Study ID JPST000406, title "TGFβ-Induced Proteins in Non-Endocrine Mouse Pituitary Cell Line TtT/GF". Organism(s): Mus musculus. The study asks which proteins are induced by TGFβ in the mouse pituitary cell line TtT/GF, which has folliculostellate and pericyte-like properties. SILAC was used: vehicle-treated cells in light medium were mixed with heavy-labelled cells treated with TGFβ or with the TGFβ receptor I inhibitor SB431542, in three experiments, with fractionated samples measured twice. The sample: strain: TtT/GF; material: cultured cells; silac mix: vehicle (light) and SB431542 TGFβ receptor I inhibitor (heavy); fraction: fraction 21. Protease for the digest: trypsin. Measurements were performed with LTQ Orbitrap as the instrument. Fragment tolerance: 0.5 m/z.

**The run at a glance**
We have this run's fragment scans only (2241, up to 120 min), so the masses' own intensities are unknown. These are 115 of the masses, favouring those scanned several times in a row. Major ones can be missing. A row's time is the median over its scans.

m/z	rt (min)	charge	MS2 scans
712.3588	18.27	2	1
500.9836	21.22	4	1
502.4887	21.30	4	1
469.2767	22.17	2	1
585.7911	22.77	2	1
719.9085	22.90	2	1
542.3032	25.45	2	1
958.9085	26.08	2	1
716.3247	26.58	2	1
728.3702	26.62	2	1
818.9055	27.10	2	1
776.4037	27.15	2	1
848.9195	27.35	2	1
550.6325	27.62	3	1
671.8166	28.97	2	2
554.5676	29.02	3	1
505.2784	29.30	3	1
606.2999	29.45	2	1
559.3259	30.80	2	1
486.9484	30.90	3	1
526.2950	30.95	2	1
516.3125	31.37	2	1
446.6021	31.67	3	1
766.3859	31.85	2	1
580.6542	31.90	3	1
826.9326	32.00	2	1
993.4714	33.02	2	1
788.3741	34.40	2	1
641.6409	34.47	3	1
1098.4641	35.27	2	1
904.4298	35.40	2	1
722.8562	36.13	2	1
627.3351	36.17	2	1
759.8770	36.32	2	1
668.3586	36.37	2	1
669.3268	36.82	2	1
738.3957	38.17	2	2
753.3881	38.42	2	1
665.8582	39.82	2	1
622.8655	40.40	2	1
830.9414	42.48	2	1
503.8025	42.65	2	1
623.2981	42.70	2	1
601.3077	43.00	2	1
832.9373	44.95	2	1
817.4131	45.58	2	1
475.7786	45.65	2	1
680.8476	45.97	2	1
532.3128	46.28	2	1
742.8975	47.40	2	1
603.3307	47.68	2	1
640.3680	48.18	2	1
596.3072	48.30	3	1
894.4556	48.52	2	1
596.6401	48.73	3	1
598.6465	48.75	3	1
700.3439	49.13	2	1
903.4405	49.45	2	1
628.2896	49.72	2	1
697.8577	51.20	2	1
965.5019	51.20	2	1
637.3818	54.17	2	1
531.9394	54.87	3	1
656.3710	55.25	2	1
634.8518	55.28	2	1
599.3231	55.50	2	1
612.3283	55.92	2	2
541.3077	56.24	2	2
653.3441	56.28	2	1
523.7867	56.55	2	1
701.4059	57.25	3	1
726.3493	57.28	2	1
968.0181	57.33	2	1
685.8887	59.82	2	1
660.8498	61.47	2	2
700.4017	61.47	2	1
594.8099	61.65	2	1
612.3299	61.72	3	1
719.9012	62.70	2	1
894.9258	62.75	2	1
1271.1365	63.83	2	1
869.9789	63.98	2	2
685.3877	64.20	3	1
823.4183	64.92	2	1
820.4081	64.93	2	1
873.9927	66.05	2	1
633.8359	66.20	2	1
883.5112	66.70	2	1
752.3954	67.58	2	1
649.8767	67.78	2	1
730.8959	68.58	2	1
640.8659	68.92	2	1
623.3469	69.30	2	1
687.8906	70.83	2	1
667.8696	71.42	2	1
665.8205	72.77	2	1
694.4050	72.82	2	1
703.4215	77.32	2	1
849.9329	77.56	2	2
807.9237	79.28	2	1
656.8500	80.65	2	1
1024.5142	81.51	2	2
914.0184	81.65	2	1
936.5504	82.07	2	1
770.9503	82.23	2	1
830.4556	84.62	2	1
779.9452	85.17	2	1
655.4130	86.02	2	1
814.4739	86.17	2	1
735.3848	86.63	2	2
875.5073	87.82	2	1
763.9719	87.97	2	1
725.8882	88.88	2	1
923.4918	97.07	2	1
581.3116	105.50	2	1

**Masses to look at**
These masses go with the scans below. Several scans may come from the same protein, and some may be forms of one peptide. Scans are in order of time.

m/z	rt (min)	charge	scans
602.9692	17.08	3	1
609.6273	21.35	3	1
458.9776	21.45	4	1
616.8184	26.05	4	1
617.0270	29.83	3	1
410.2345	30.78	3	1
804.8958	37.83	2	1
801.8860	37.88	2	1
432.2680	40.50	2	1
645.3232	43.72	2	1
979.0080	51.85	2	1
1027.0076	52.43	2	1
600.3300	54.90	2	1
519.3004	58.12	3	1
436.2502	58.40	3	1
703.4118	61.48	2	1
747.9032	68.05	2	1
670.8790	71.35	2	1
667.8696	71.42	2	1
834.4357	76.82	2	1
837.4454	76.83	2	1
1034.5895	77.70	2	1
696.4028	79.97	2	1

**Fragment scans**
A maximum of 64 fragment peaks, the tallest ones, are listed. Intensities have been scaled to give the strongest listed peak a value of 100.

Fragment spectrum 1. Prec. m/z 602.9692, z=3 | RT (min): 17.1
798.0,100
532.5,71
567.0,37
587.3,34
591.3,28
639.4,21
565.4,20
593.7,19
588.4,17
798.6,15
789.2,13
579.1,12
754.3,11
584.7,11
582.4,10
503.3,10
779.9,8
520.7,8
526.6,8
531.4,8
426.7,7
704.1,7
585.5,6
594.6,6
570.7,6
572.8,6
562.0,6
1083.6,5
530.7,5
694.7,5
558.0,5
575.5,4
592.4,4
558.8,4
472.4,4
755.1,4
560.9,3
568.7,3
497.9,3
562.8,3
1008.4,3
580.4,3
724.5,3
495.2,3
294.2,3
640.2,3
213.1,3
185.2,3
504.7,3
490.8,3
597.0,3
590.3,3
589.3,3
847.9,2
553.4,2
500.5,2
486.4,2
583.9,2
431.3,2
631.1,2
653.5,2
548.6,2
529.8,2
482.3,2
Ion assignments:
798.0: y_13^2+
532.5: y_13^3+
587.3: y_5
639.4: y_10^2+ or a_6
565.4: y_14^3+
588.4: y_5 isotope
789.2: y_13-18^2+ or y_13-17^2+
754.3: y_12^2+
503.3: y_12^3+
1083.6: b_9
472.4: y_4-18
724.5: y_6
213.1: b_2
185.2: a_2
Best match: LVSTEHQC[Carbamidomethyl]QHPLTTR (99%)
Source protein: Latent-transforming growth factor beta-binding protein 3 (Ltbp3, Q61810)

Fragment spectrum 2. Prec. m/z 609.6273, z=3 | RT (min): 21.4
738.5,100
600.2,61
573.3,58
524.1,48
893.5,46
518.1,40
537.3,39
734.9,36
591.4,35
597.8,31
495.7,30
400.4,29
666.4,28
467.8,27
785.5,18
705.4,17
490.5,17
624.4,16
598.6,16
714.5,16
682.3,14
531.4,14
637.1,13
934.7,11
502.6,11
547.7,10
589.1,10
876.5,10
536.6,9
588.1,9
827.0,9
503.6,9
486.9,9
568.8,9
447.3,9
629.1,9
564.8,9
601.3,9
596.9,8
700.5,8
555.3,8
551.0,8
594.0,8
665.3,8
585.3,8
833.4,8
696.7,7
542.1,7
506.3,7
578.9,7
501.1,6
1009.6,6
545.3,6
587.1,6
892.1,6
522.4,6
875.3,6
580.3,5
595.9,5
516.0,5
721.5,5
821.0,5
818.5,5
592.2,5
Ion assignments:
738.5: y_6
573.3: y_10^2+
524.1: y_14^3+
893.5: b_8
537.3: y_4
734.9: y_13^2+
495.7: b_9^2+
400.4: y_3
666.4: y_12^2+
467.8: y_8^2+
785.5: y_14^2+
705.4: b_13-18^2+
490.5: y_13^3+
624.4: y_5
714.5: b_13^2+
682.3: b_6
637.1: b_12-18^2+
934.7: y_8
536.6: b_10-18^2+
827.0: b_15^2+
486.9: b_9-18^2+
447.3: b_8^2+
545.3: b_10^2+
721.5: y_6-17
821.0: y_15^2+
Best match: WATHGEPNPVNSHPQR (99%)
Source protein: Glutamine--fructose-6-phosphate aminotransferase [isomerizing] 1 (Gfpt1, P47856)

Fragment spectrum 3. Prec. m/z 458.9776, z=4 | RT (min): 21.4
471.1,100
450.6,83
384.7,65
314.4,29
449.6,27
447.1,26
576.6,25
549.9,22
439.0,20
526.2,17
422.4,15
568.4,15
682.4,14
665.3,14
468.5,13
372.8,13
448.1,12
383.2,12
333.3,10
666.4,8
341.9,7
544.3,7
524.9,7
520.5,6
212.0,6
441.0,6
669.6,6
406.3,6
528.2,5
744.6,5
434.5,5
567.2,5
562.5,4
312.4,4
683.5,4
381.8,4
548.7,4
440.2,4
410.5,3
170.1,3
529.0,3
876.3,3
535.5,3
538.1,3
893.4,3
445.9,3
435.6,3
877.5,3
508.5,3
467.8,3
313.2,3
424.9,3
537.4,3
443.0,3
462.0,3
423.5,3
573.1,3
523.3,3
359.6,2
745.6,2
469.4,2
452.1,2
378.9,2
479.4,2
Relative to scan 2, this peptide measures about 6.02 Da heavier. Shared peaks include that scan's b_6 and b_8. Moved by the same mass, divided by the ion's charge: scan 2's y_3 to 406.3, y_8^2+ to 471.1, y_10^2+ to 576.6.
Ion assignments:
471.1: y_8^2+
384.7: y_10^3+
314.4: y_8^3+
576.6: y_10^2+
549.9: y_15^3+
526.2: y_14^3+ or y_4-17
422.4: y_7^2+
682.4: b_6
372.8: y_6^2+
406.3: y_3
683.5: b_6 isotope
893.4: b_8
Best match: WATHGEPNPVNSHPQR[Label:13C(6)] (99%)
Source protein: Glutamine--fructose-6-phosphate aminotransferase [isomerizing] 1 (Gfpt1, P47856)

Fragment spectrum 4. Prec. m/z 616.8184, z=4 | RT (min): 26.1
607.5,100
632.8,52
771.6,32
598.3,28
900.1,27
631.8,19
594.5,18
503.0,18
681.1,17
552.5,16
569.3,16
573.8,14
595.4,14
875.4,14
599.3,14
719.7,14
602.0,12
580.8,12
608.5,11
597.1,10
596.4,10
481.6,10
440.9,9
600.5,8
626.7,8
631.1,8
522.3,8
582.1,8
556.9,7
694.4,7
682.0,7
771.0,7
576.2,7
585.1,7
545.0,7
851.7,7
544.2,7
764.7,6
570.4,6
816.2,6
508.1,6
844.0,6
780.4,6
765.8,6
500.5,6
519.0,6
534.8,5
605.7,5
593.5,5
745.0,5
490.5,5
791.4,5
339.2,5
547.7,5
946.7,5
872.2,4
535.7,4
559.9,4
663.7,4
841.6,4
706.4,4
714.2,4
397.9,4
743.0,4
Ion assignments:
632.8: y_18^3+
771.6: b_22^3+ or y_14-18^2+
900.1: y_17^2+
681.1: y_12^2+
569.3: b_5
694.4: y_6
851.7: y_16^2+
570.4: b_5 isotope
780.4: y_14^2+
745.0: y_13^2+
791.4: y_7
706.4: b_14^2+
Best match: GDK[Label:13C(6)]DFPPAAAQVAHQK[Label:13C(6)]PHASMDK[Label:13C(6)] (99%)
Source protein: Death-associated protein 1 (Dap, Q91XC8)

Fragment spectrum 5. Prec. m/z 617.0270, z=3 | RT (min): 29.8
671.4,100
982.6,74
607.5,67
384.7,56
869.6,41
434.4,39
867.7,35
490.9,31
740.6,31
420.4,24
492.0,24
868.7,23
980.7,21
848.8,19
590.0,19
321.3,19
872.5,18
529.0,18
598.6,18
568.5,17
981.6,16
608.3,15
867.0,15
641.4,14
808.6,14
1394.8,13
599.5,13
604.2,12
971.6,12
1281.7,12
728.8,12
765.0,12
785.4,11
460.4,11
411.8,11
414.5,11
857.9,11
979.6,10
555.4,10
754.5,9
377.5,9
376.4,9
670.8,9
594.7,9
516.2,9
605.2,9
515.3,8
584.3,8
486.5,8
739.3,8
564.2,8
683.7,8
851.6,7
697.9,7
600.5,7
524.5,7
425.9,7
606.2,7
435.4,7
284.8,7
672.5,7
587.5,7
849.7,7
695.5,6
Ion assignments:
982.6: y_8
384.7: y_6^2+
869.6: y_7
434.4: b_8^2+
867.7: b_8
490.9: b_9^2+
980.7: b_9
598.6: b_5
981.6: b_9 isotope
754.5: b_7
486.5: y_4-18
851.6: y_7-18
Best match: ILLEEVGLLTTYFLPK (90%)
Source protein: Transmembrane protein 62 (Tmem62, D6RH67)

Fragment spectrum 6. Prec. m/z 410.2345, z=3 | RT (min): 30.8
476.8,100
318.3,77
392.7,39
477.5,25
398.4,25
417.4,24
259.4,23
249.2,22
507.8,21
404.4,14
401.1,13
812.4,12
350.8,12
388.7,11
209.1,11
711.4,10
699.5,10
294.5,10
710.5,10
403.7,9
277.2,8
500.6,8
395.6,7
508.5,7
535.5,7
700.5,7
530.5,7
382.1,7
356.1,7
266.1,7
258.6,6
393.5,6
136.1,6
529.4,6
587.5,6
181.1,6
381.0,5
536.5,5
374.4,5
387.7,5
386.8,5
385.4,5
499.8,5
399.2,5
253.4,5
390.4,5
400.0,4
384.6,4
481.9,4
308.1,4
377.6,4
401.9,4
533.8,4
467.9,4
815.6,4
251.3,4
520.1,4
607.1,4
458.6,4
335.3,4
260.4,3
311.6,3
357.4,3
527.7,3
Ion assignments:
476.8: y_8^2+
318.3: y_2
417.4: y_3
249.2: a_2
404.4: p-18^3+
812.4: b_7
699.5: b_6
294.5: y_5^2+
277.2: b_2
530.5: y_4
529.4: b_4
587.5: y_5
181.1: y_1
815.6: y_7
Best match: YLHDLGIVHR[Label:13C(6)] (99%)
Source protein: Calcium/calmodulin-dependent protein kinase type 1 (Camk1, Q91YS8)

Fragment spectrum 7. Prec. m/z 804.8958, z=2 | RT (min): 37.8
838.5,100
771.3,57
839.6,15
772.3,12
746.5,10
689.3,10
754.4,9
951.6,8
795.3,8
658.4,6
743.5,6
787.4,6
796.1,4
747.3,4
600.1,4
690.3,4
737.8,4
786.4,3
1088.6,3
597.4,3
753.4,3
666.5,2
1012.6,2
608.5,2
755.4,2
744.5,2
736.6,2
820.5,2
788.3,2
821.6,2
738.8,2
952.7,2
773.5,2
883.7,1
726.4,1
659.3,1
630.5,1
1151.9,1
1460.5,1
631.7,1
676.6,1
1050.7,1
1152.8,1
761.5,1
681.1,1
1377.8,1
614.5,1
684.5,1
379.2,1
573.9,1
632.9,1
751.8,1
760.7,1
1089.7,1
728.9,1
Ion assignments:
838.5: y_8
771.3: b_6
839.6: y_8 isotope
772.3: b_6 isotope
754.4: b_6-17
951.6: y_9
658.4: b_5
743.5: a_6
1088.6: y_10
597.4: y_5
753.4: b_6-18
1012.6: b_9
755.4: b_6-17 isotope
952.7: y_9 isotope
659.3: b_5 isotope
684.5: y_6
1089.7: y_10 isotope
Best match: YNDQHIPGSPFTAR[Label:13C(6)] (99%)
Source protein: Filamin-A (Flna, Q8BTM8)

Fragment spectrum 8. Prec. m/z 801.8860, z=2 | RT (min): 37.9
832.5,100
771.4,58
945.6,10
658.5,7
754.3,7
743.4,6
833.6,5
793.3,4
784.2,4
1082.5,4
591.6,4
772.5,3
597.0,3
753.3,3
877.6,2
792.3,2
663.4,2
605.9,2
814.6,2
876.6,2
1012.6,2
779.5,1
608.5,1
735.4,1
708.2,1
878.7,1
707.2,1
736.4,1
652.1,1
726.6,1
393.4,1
Relative to scan 7, this peptide measures about 6.02 Da lighter. Recurring here: that scan's b_5 and b_6. Shifted by that mass: that scan's y_5 to 591.6, y_8 to 832.5, y_9 to 945.6, y_10 to 1082.5.
Ion assignments:
832.5: y_8
771.4: b_6
945.6: y_9
658.5: b_5
754.3: b_6-17
743.4: a_6
833.6: y_8 isotope
1082.5: y_10
591.6: y_5
772.5: b_6 isotope
597.0: y_11-18^2+
753.3: b_6-18
Best match: YNDQHIPGSPFTAR (99%)
Source protein: Filamin-A (Flna, Q8BTM8)

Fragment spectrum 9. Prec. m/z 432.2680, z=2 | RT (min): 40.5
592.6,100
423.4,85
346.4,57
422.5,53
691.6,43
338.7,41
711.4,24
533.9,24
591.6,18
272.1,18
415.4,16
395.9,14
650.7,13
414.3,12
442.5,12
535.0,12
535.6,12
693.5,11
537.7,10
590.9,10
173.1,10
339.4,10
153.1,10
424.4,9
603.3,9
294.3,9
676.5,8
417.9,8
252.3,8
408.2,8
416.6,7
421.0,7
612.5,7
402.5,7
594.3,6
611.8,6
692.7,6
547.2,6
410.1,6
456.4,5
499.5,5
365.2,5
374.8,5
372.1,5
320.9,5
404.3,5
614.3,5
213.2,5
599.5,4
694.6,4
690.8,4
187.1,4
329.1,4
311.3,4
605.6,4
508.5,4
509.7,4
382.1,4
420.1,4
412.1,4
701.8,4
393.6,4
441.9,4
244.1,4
Ion assignments:
592.6: y_6
423.4: p-18^2+
346.4: y_7^2+
422.5: y_4
691.6: y_7
711.4: b_8
272.1: b_3
414.3: a_5
535.6: y_5
693.5: b_8-18
173.1: b_2
153.1: y_1
252.3: y_2
612.5: b_7
594.3: b_7-18
692.7: y_7 isotope
365.2: y_3
694.6: b_8-18 isotope
329.1: b_4
311.3: b_4-18
Best match: GDVGLGLVK[Label:13C(6)] (99%)
Source protein: Staphylococcal nuclease domain-containing protein 1 (Snd1, Q78PY7)

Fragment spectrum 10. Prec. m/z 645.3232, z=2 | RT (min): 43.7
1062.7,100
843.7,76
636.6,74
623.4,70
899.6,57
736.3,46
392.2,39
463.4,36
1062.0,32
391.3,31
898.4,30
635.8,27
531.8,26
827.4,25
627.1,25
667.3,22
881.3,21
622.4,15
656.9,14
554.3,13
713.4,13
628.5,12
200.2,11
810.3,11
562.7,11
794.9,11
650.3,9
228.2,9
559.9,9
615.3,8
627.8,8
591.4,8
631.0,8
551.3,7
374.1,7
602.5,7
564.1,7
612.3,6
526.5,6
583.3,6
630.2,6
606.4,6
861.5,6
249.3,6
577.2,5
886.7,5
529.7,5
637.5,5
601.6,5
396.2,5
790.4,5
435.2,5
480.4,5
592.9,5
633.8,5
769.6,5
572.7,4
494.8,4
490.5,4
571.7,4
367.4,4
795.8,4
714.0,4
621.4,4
Ion assignments:
1062.7: y_8
636.6: p-18^2+
623.4: y_5
899.6: y_7
736.3: y_6
392.2: y_3
463.4: y_4
391.3: b_3
898.4: b_7
531.8: y_8^2+
827.4: b_6
667.3: b_5
881.3: b_7-17
554.3: b_4
200.2: a_2
810.3: b_6-17
650.3: b_5-17
228.2: b_2
606.4: y_5-17
Best match: NIYYLC[Carbamidomethyl]APNR[Label:13C(6)] (99%)
Source protein: Heat shock protein 75 kDa, mitochondrial (Trap1, Q9CQN1)

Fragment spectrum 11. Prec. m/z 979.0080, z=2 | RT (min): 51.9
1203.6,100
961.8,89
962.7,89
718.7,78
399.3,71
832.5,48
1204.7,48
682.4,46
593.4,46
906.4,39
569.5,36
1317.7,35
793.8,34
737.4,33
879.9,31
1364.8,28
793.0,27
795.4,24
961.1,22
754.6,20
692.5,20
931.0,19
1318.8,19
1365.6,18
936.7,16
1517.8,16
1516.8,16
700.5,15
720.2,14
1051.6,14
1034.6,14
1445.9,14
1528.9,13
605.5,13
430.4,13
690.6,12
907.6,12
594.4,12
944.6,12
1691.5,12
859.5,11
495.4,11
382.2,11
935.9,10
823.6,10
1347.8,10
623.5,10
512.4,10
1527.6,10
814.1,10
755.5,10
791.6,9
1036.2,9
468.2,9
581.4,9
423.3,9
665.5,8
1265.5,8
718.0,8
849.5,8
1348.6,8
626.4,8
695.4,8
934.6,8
Ion assignments:
1203.6: y_10
1204.7: y_10 isotope
593.4: y_4
906.4: y_7
1317.7: y_11
737.4: b_7-17
879.9: y_15^2+
1364.8: b_13
692.5: y_5
1318.8: y_11 isotope
1365.6: b_13 isotope
1517.8: y_13 isotope
1516.8: y_13
1051.6: b_10
1034.6: b_10-17
1445.9: y_12
430.4: y_3
907.6: y_7 isotope
594.4: y_4 isotope
495.4: b_5-17
1347.8: b_13-17
512.4: b_5
791.6: y_6
423.3: b_4-18
934.6: y_16-18^2+
Best match: AQIQAQNPSIDVVYYNK[Label:13C(6)] (99%)
Source protein: Sideroflexin-3 (Sfxn3, Q91V61)

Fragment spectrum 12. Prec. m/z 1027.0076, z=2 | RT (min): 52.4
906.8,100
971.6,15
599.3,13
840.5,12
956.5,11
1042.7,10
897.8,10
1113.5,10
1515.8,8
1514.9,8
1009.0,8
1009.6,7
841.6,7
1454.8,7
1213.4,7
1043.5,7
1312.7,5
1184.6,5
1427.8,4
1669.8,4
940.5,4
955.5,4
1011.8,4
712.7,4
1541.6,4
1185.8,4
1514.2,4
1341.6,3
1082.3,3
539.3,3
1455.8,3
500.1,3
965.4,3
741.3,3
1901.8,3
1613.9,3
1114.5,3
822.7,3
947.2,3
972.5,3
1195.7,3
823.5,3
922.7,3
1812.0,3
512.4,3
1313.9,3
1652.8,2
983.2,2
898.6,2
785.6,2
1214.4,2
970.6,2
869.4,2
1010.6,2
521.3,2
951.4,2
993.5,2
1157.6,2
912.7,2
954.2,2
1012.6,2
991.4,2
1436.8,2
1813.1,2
Ion assignments:
906.8: y_17^2+
971.6: y_8
599.3: y_5
840.5: y_7
1042.7: y_9
897.8: y_17-18^2+
1113.5: y_10
1515.8: y_14 isotope
1514.9: y_14
1454.8: b_15
1043.5: y_9 isotope
1312.7: y_12
1184.6: y_11
1427.8: y_13
1669.8: b_17
940.5: b_10
1011.8: b_11
1541.6: b_16
1185.8: y_11 isotope
1341.6: b_14
539.3: b_6
1455.8: b_15 isotope
741.3: b_8
1613.9: y_15
1114.5: y_10 isotope
972.5: y_8 isotope
1195.7: b_13-18
922.7: b_10-18
512.4: y_4
1652.8: b_17-17
869.4: b_9
521.3: b_6-18
993.5: b_11-18
1012.6: b_11 isotope
1436.8: b_15-18
Best match: AAVPTVSDQAAAMQLSQC[Carbamidomethyl]AK[Label:13C(6)] (99%)
Source protein: Talin-2 (Tln2, Q71LX4)

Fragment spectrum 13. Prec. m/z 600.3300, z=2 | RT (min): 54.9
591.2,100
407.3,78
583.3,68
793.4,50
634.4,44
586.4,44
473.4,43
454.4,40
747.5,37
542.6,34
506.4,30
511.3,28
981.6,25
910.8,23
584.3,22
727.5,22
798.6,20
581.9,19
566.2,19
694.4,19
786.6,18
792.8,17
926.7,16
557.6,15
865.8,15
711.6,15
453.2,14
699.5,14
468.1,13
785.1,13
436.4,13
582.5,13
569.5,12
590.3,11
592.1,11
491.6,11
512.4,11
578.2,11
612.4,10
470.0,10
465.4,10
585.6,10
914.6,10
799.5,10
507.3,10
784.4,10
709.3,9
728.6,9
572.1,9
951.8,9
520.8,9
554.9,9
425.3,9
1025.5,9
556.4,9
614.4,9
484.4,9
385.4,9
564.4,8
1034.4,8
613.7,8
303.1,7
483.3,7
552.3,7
Ion assignments:
591.2: p-18^2+
407.3: y_3
793.4: b_7
634.4: y_5
747.5: y_6
506.4: y_4
981.6: y_8
566.2: b_5
694.4: b_6
453.2: b_4
491.6: y_8^2+
507.3: y_4 isotope
425.3: a_4
Best match: AFAYLQVPER[Label:13C(6)] (99%)
Source protein: Basement membrane-specific heparan sulfate proteoglycan core protein (Hspg2, Q05793)

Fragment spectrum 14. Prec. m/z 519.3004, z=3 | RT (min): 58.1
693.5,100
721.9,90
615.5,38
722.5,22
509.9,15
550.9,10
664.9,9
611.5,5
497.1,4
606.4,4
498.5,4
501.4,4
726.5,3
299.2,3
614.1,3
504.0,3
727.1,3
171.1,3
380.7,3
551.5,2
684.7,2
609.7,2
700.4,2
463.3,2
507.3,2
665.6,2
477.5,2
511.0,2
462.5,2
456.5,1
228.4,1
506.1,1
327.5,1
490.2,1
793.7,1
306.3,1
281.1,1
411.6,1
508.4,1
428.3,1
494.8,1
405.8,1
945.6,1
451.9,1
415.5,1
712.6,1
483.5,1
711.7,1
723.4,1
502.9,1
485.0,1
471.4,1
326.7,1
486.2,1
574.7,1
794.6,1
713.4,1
Ion assignments:
693.5: y_12^2+
721.9: y_13^2+
615.5: y_10^2+
550.9: y_9^2+
664.9: y_11^2+
611.5: y_5
606.4: y_10-18^2+
498.5: y_4
726.5: y_6
299.2: a_4
171.1: b_2
684.7: y_12-18^2+
Best match: LGGVEFNIDLPNK[Label:13C(6)]K[Label:13C(6)] (99%)
Source protein: Copper transport protein ATOX1 (Atox1, O08997)

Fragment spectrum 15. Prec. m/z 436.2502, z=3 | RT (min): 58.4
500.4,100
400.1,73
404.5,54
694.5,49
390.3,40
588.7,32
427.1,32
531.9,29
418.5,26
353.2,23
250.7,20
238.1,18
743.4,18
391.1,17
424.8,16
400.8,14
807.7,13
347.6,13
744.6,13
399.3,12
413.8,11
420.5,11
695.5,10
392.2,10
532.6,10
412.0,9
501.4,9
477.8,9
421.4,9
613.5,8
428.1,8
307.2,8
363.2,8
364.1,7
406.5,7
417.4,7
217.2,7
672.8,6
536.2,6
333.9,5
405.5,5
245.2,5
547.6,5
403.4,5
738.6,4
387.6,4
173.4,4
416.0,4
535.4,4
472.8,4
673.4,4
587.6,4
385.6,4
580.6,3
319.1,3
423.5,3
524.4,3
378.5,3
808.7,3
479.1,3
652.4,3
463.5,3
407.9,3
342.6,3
Ion assignments:
500.4: y_4
404.5: b_7^2+
694.5: b_6
588.7: y_10^2+
531.9: y_9^2+
353.2: y_3
250.7: y_4^2+
238.1: y_2
743.4: y_6-17
807.7: b_7
347.6: b_6^2+
695.5: b_6 isotope
501.4: y_4 isotope
477.8: b_8^2+
613.5: y_5
307.2: y_5^2+
217.2: a_2
245.2: b_2
547.6: b_5
535.4: b_9^2+
808.7: b_7 isotope
Best match: MLK[Label:13C(6)]PAFIFDGR[Label:13C(6)] (99%)
Source protein: UDP-glucose 6-dehydrogenase (Ugdh, O70475)

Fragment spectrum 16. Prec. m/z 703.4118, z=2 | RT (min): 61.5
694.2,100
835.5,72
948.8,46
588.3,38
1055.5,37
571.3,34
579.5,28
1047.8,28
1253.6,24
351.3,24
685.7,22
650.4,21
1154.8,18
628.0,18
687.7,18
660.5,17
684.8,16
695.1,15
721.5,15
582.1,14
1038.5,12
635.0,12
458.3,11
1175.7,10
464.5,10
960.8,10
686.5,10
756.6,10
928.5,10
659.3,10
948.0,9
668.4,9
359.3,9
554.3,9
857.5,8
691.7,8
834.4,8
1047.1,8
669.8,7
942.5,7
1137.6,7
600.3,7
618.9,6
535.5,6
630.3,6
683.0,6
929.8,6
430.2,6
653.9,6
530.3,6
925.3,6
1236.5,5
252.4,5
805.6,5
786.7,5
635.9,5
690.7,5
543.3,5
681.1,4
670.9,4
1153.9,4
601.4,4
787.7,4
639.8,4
Ion assignments:
694.2: p-18^2+
835.5: y_8
948.8: y_9
588.3: y_11^2+
1055.5: b_10
571.3: b_5
579.5: y_11-18^2+
1047.8: y_10
1253.6: b_12
351.3: y_3
685.7: b_6
650.4: y_6
1154.8: b_11
721.5: y_7
1038.5: b_10-17
458.3: b_4
1175.7: y_11
464.5: y_4
686.5: b_6 isotope
756.6: b_7
668.4: b_6-17
359.3: b_3
554.3: b_5-17
942.5: b_9
1137.6: b_11-17
535.5: y_5
430.2: a_4
653.9: y_12^2+
252.4: y_2
543.3: a_5
Best match: VMQVLNADAIVVK[Label:13C(6)] (99%)
Source protein: Staphylococcal nuclease domain-containing protein 1 (Snd1, Q78PY7)

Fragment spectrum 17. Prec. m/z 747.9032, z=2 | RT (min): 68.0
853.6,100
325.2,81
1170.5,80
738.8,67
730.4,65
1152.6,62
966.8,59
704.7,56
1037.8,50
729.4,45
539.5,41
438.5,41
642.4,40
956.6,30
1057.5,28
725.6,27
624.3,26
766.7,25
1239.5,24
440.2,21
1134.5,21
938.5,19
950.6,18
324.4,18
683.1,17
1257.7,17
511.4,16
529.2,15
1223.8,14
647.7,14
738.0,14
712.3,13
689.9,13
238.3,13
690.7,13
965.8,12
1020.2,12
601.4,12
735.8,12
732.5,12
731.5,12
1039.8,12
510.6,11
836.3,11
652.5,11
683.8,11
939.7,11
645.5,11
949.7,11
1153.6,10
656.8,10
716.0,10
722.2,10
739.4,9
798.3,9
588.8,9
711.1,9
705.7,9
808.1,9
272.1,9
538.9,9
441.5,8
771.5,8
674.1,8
Ion assignments:
853.6: y_8
325.2: y_3
1170.5: b_11
738.8: p-18^2+
966.8: y_9
1037.8: y_10
729.4: b_7
539.5: y_5
438.5: y_4
642.4: b_6
956.6: b_9
1057.5: b_10
766.7: y_7
440.2: b_4-18
938.5: b_9-18
1257.7: b_12
511.4: b_5-18
529.2: b_5
1223.8: y_11
238.3: y_2
1039.8: b_10-18
652.5: y_6
949.7: y_9-17
272.1: b_3
Best match: EAAWAISNLTISGR[Label:13C(6)] (99%)
Source protein: Importin subunit alpha-3 (Kpna4, O35343) (or a close relative)

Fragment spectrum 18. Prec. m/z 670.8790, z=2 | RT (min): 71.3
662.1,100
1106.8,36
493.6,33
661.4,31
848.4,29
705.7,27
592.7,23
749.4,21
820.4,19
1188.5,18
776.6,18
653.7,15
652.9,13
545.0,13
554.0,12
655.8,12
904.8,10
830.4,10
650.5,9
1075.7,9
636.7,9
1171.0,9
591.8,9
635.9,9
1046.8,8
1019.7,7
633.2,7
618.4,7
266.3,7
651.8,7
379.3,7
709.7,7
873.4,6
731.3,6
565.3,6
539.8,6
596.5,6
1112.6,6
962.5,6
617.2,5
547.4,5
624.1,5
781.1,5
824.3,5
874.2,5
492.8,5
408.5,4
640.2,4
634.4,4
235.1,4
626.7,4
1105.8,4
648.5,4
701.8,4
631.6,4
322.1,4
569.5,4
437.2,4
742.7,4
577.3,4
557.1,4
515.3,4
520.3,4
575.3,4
Ion assignments:
662.1: p-18^2+
1106.8: y_10
493.6: y_4
848.4: b_8
705.7: y_6
592.7: y_5
749.4: b_7
1188.5: b_11
776.6: y_7
545.0: y_10-18^2+
554.0: y_10^2+
904.8: y_8
830.4: b_8-18
1075.7: b_10
1019.7: y_9
618.4: b_6-18
266.3: y_2
379.3: y_3
731.3: b_7-18
565.3: b_5
962.5: b_9
547.4: b_5-18
235.1: b_2
322.1: b_3
437.2: b_4
Best match: AYSDQAIVNLLK[Label:13C(6)] (99%)
Source protein: Stalled ribosome sensor GCN1 (Gcn1, E9PVA8)

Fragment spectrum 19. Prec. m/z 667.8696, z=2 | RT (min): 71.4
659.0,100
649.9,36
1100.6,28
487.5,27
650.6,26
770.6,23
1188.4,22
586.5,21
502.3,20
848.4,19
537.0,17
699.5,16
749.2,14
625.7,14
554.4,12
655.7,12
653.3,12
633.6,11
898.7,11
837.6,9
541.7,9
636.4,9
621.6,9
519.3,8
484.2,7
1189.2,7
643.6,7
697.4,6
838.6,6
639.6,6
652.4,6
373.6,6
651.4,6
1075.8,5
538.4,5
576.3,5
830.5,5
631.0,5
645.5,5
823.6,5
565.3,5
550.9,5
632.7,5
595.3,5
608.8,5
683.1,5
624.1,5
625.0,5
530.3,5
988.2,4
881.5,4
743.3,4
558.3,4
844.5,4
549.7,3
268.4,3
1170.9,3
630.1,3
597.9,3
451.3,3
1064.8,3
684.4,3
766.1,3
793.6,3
Against scan 18, this peptide measures about 6.02 Da lighter. Recurring here: scan 18's b_5, b_7, b_8 and b_11. Moved by the same mass: that scan's y_4 to 487.5, y_5 to 586.5, y_6 to 699.5, y_7 to 770.6, y_8 to 898.7.
Ion assignments:
659.0: p-18^2+
1100.6: y_10
487.5: y_4
770.6: y_7
1188.4: b_11
586.5: y_5
848.4: b_8
699.5: y_6
749.2: b_7
898.7: y_8
636.4: b_6
830.5: b_8-18
565.3: b_5
550.9: y_10^2+
881.5: y_8-17
Best match: AYSDQAIVNLLK (99%)
Source protein: Stalled ribosome sensor GCN1 (Gcn1, E9PVA8)

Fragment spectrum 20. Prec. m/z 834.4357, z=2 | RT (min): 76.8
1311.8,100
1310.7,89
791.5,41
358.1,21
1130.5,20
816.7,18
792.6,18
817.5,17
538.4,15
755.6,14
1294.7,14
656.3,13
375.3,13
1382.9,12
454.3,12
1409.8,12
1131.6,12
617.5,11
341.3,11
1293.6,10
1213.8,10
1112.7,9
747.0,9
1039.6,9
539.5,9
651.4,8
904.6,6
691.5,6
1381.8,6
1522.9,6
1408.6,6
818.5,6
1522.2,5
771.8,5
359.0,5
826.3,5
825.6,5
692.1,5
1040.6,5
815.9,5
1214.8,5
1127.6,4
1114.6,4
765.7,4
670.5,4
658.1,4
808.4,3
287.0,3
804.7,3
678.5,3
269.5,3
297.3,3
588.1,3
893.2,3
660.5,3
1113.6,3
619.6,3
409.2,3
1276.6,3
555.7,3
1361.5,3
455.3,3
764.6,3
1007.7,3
Ion assignments:
1310.7: y_11
358.1: b_4
1130.5: b_11
538.4: y_4
755.6: y_13^2+
656.3: y_11^2+
375.3: y_3
1131.6: b_11 isotope
341.3: b_4-17
1293.6: b_12
1213.8: y_10
1112.7: b_11-18
1039.6: y_8
651.4: y_5
904.6: b_9
691.5: y_12^2+
1381.8: y_12
1408.6: b_13
359.0: b_4 isotope
825.6: p-18^2+
1040.6: y_8 isotope
1214.8: y_10 isotope
287.0: b_3
1276.6: b_12-17
764.6: y_6
Best match: ASQAPSSFQLLYDLK (99%)
Source protein: C-1-tetrahydrofolate synthase, cytoplasmic (Mthfd1, Q922D8)

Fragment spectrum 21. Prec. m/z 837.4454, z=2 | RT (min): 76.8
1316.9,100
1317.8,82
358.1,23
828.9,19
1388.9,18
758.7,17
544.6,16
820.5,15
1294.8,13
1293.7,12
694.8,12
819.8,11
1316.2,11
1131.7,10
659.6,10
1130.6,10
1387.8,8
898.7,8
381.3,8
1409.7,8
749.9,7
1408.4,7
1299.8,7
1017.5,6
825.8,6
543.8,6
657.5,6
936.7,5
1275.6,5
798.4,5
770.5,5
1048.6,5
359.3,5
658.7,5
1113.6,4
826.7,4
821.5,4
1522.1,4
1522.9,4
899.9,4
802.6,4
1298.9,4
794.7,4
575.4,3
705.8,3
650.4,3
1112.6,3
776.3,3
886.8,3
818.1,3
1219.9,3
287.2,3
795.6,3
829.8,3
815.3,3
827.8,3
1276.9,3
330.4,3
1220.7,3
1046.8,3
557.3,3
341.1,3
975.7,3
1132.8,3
Relative to scan 20, the neutral mass is about 6.02 Da heavier. Shared peaks include that scan's b_3, b_4, b_11 and b_12. Moved by the same mass: scan 20's y_3 to 381.3, y_4 to 544.6, y_5 to 657.5, y_6 to 770.5, y_11 to 1316.9.
Ion assignments:
1316.9: y_11
1317.8: y_11 isotope
358.1: b_4
758.7: y_13^2+
544.6: y_4
1293.7: b_12
694.8: y_12^2+
1130.6: b_11
1387.8: y_12
898.7: y_7
381.3: y_3
1299.8: y_11-17
1017.5: b_10
657.5: y_5
1275.6: b_12-18
770.5: y_6
359.3: b_4 isotope
1113.6: b_11-17
899.9: y_7 isotope
1112.6: b_11-18
776.3: b_8
287.2: b_3
341.1: b_4-17
Best match: ASQAPSSFQLLYDLK[Label:13C(6)] (99%)
Source protein: C-1-tetrahydrofolate synthase, cytoplasmic (Mthfd1, Q922D8)

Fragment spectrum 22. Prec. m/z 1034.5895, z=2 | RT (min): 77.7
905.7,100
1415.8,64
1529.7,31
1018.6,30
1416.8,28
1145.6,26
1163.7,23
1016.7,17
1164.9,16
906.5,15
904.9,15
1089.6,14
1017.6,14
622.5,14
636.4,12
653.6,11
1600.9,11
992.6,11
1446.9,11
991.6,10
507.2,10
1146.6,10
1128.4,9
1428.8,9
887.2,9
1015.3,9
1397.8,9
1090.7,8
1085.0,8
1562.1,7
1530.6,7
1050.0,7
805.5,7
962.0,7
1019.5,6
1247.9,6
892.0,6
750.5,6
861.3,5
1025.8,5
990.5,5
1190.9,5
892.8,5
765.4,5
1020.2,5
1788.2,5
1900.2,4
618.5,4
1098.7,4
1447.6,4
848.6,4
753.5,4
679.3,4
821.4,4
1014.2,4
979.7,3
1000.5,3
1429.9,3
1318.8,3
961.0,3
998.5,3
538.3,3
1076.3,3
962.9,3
Ion assignments:
905.7: y_8
1415.8: y_14
1529.7: y_15
1018.6: y_9
1416.8: y_14 isotope
1145.6: b_13-18
1163.7: b_13
1164.9: b_13 isotope
906.5: y_8 isotope
1089.6: y_10
622.5: y_5
636.4: b_7-17
653.6: b_7
1600.9: y_16
1446.9: b_16
507.2: y_4
1146.6: b_13-18 isotope
1428.8: b_16-18
1397.8: y_14-18
1090.7: y_10 isotope
1562.1: b_17
1530.6: y_15 isotope
1019.5: y_9 isotope
1247.9: y_12
750.5: b_8
1025.8: p-18^2+
1190.9: y_11
765.4: y_15^2+
1788.2: b_19
1900.2: y_19
821.4: b_9
979.7: b_11
1000.5: y_9-18
1318.8: y_13
Best match: APVSLANPAGTALPSVDLLQK[Label:13C(6)] (99%)
Source protein: mRNA-decapping enzyme 1A (Dcp1a, Q91YD3)

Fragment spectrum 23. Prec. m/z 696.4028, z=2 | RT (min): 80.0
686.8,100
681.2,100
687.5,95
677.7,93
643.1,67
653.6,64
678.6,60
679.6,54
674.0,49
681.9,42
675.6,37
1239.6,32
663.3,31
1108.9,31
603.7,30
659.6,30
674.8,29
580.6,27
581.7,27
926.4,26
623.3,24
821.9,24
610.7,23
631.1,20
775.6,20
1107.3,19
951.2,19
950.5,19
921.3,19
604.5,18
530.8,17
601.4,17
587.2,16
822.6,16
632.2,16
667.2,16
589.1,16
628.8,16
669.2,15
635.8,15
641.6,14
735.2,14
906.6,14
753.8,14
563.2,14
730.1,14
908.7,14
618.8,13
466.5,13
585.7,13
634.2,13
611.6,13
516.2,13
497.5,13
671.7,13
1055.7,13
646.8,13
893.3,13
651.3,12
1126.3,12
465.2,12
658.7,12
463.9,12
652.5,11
Ion assignments:
687.5: p-18^2+
1239.6: b_12
1108.9: y_10
926.4: b_9
950.5: y_8
822.6: y_7
1055.7: b_10
1126.3: b_11
Best match: ALVSAQWVAEALK[Label:13C(6)] (40%)
Source protein: 3-mercaptopyruvate sulfurtransferase (Mpst, Q99J99), if the peptide is right

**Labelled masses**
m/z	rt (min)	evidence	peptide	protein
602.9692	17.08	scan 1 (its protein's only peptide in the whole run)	LVSTEHQC[Carbamidomethyl]QHPLTTR	Ltbp3 (rests on one peptide)
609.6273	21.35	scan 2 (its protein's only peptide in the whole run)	WATHGEPNPVNSHPQR	Gfpt1 (rests on one peptide)
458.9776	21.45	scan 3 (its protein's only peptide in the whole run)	WATHGEPNPVNSHPQR[Label:13C(6)]	Gfpt1 (rests on one peptide)
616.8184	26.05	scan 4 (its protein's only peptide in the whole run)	GDK[Label:13C(6)]DFPPAAAQVAHQK[Label:13C(6)]PHASMDK[Label:13C(6)]	Dap (rests on one peptide)
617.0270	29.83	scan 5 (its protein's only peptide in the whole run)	ILLEEVGLLTTYFLPK	Tmem62 (rests on one peptide)
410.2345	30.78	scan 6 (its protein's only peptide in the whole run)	YLHDLGIVHR[Label:13C(6)]	Camk1 (rests on one peptide)
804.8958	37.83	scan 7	YNDQHIPGSPFTAR[Label:13C(6)]	Flna
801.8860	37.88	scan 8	YNDQHIPGSPFTAR	Flna
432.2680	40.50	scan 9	GDVGLGLVK[Label:13C(6)]	Snd1
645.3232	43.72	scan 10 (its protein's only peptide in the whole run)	NIYYLC[Carbamidomethyl]APNR[Label:13C(6)]	Trap1 (rests on one peptide)
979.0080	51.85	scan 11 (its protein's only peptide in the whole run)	AQIQAQNPSIDVVYYNK[Label:13C(6)]	Sfxn3 (rests on one peptide)
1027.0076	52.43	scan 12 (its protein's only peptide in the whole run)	AAVPTVSDQAAAMQLSQC[Carbamidomethyl]AK[Label:13C(6)]	Tln2 (rests on one peptide)
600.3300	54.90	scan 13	AFAYLQVPER[Label:13C(6)]	Hspg2
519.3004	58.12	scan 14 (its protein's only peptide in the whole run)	LGGVEFNIDLPNK[Label:13C(6)]K[Label:13C(6)]	Atox1 (rests on one peptide)
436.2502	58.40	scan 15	MLK[Label:13C(6)]PAFIFDGR[Label:13C(6)]	Ugdh
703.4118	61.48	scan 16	VMQVLNADAIVVK[Label:13C(6)]	Snd1
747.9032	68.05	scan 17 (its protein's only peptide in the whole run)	EAAWAISNLTISGR[Label:13C(6)]	Kpna4 (or a close relative) (rests on one peptide)
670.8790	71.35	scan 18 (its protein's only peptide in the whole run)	AYSDQAIVNLLK[Label:13C(6)]	Gcn1 (rests on one peptide)
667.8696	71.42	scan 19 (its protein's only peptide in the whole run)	AYSDQAIVNLLK	Gcn1 (rests on one peptide)
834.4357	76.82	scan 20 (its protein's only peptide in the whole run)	ASQAPSSFQLLYDLK	Mthfd1 (rests on one peptide)
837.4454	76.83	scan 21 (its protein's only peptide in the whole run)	ASQAPSSFQLLYDLK[Label:13C(6)]	Mthfd1 (rests on one peptide)
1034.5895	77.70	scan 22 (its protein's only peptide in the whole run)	APVSLANPAGTALPSVDLLQK[Label:13C(6)]	Dcp1a (rests on one peptide)
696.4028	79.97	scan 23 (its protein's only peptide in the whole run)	ALVSAQWVAEALK[Label:13C(6)] (only a guess)	Mpst, if the peptide is right (rests on one peptide)

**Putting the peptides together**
- Scans 9 and 16: 2 peptides of Staphylococcal nuclease domain-containing protein 1 (Snd1, Q78PY7). These scans cover residues 347-359 and 849-857 of its 910 residues.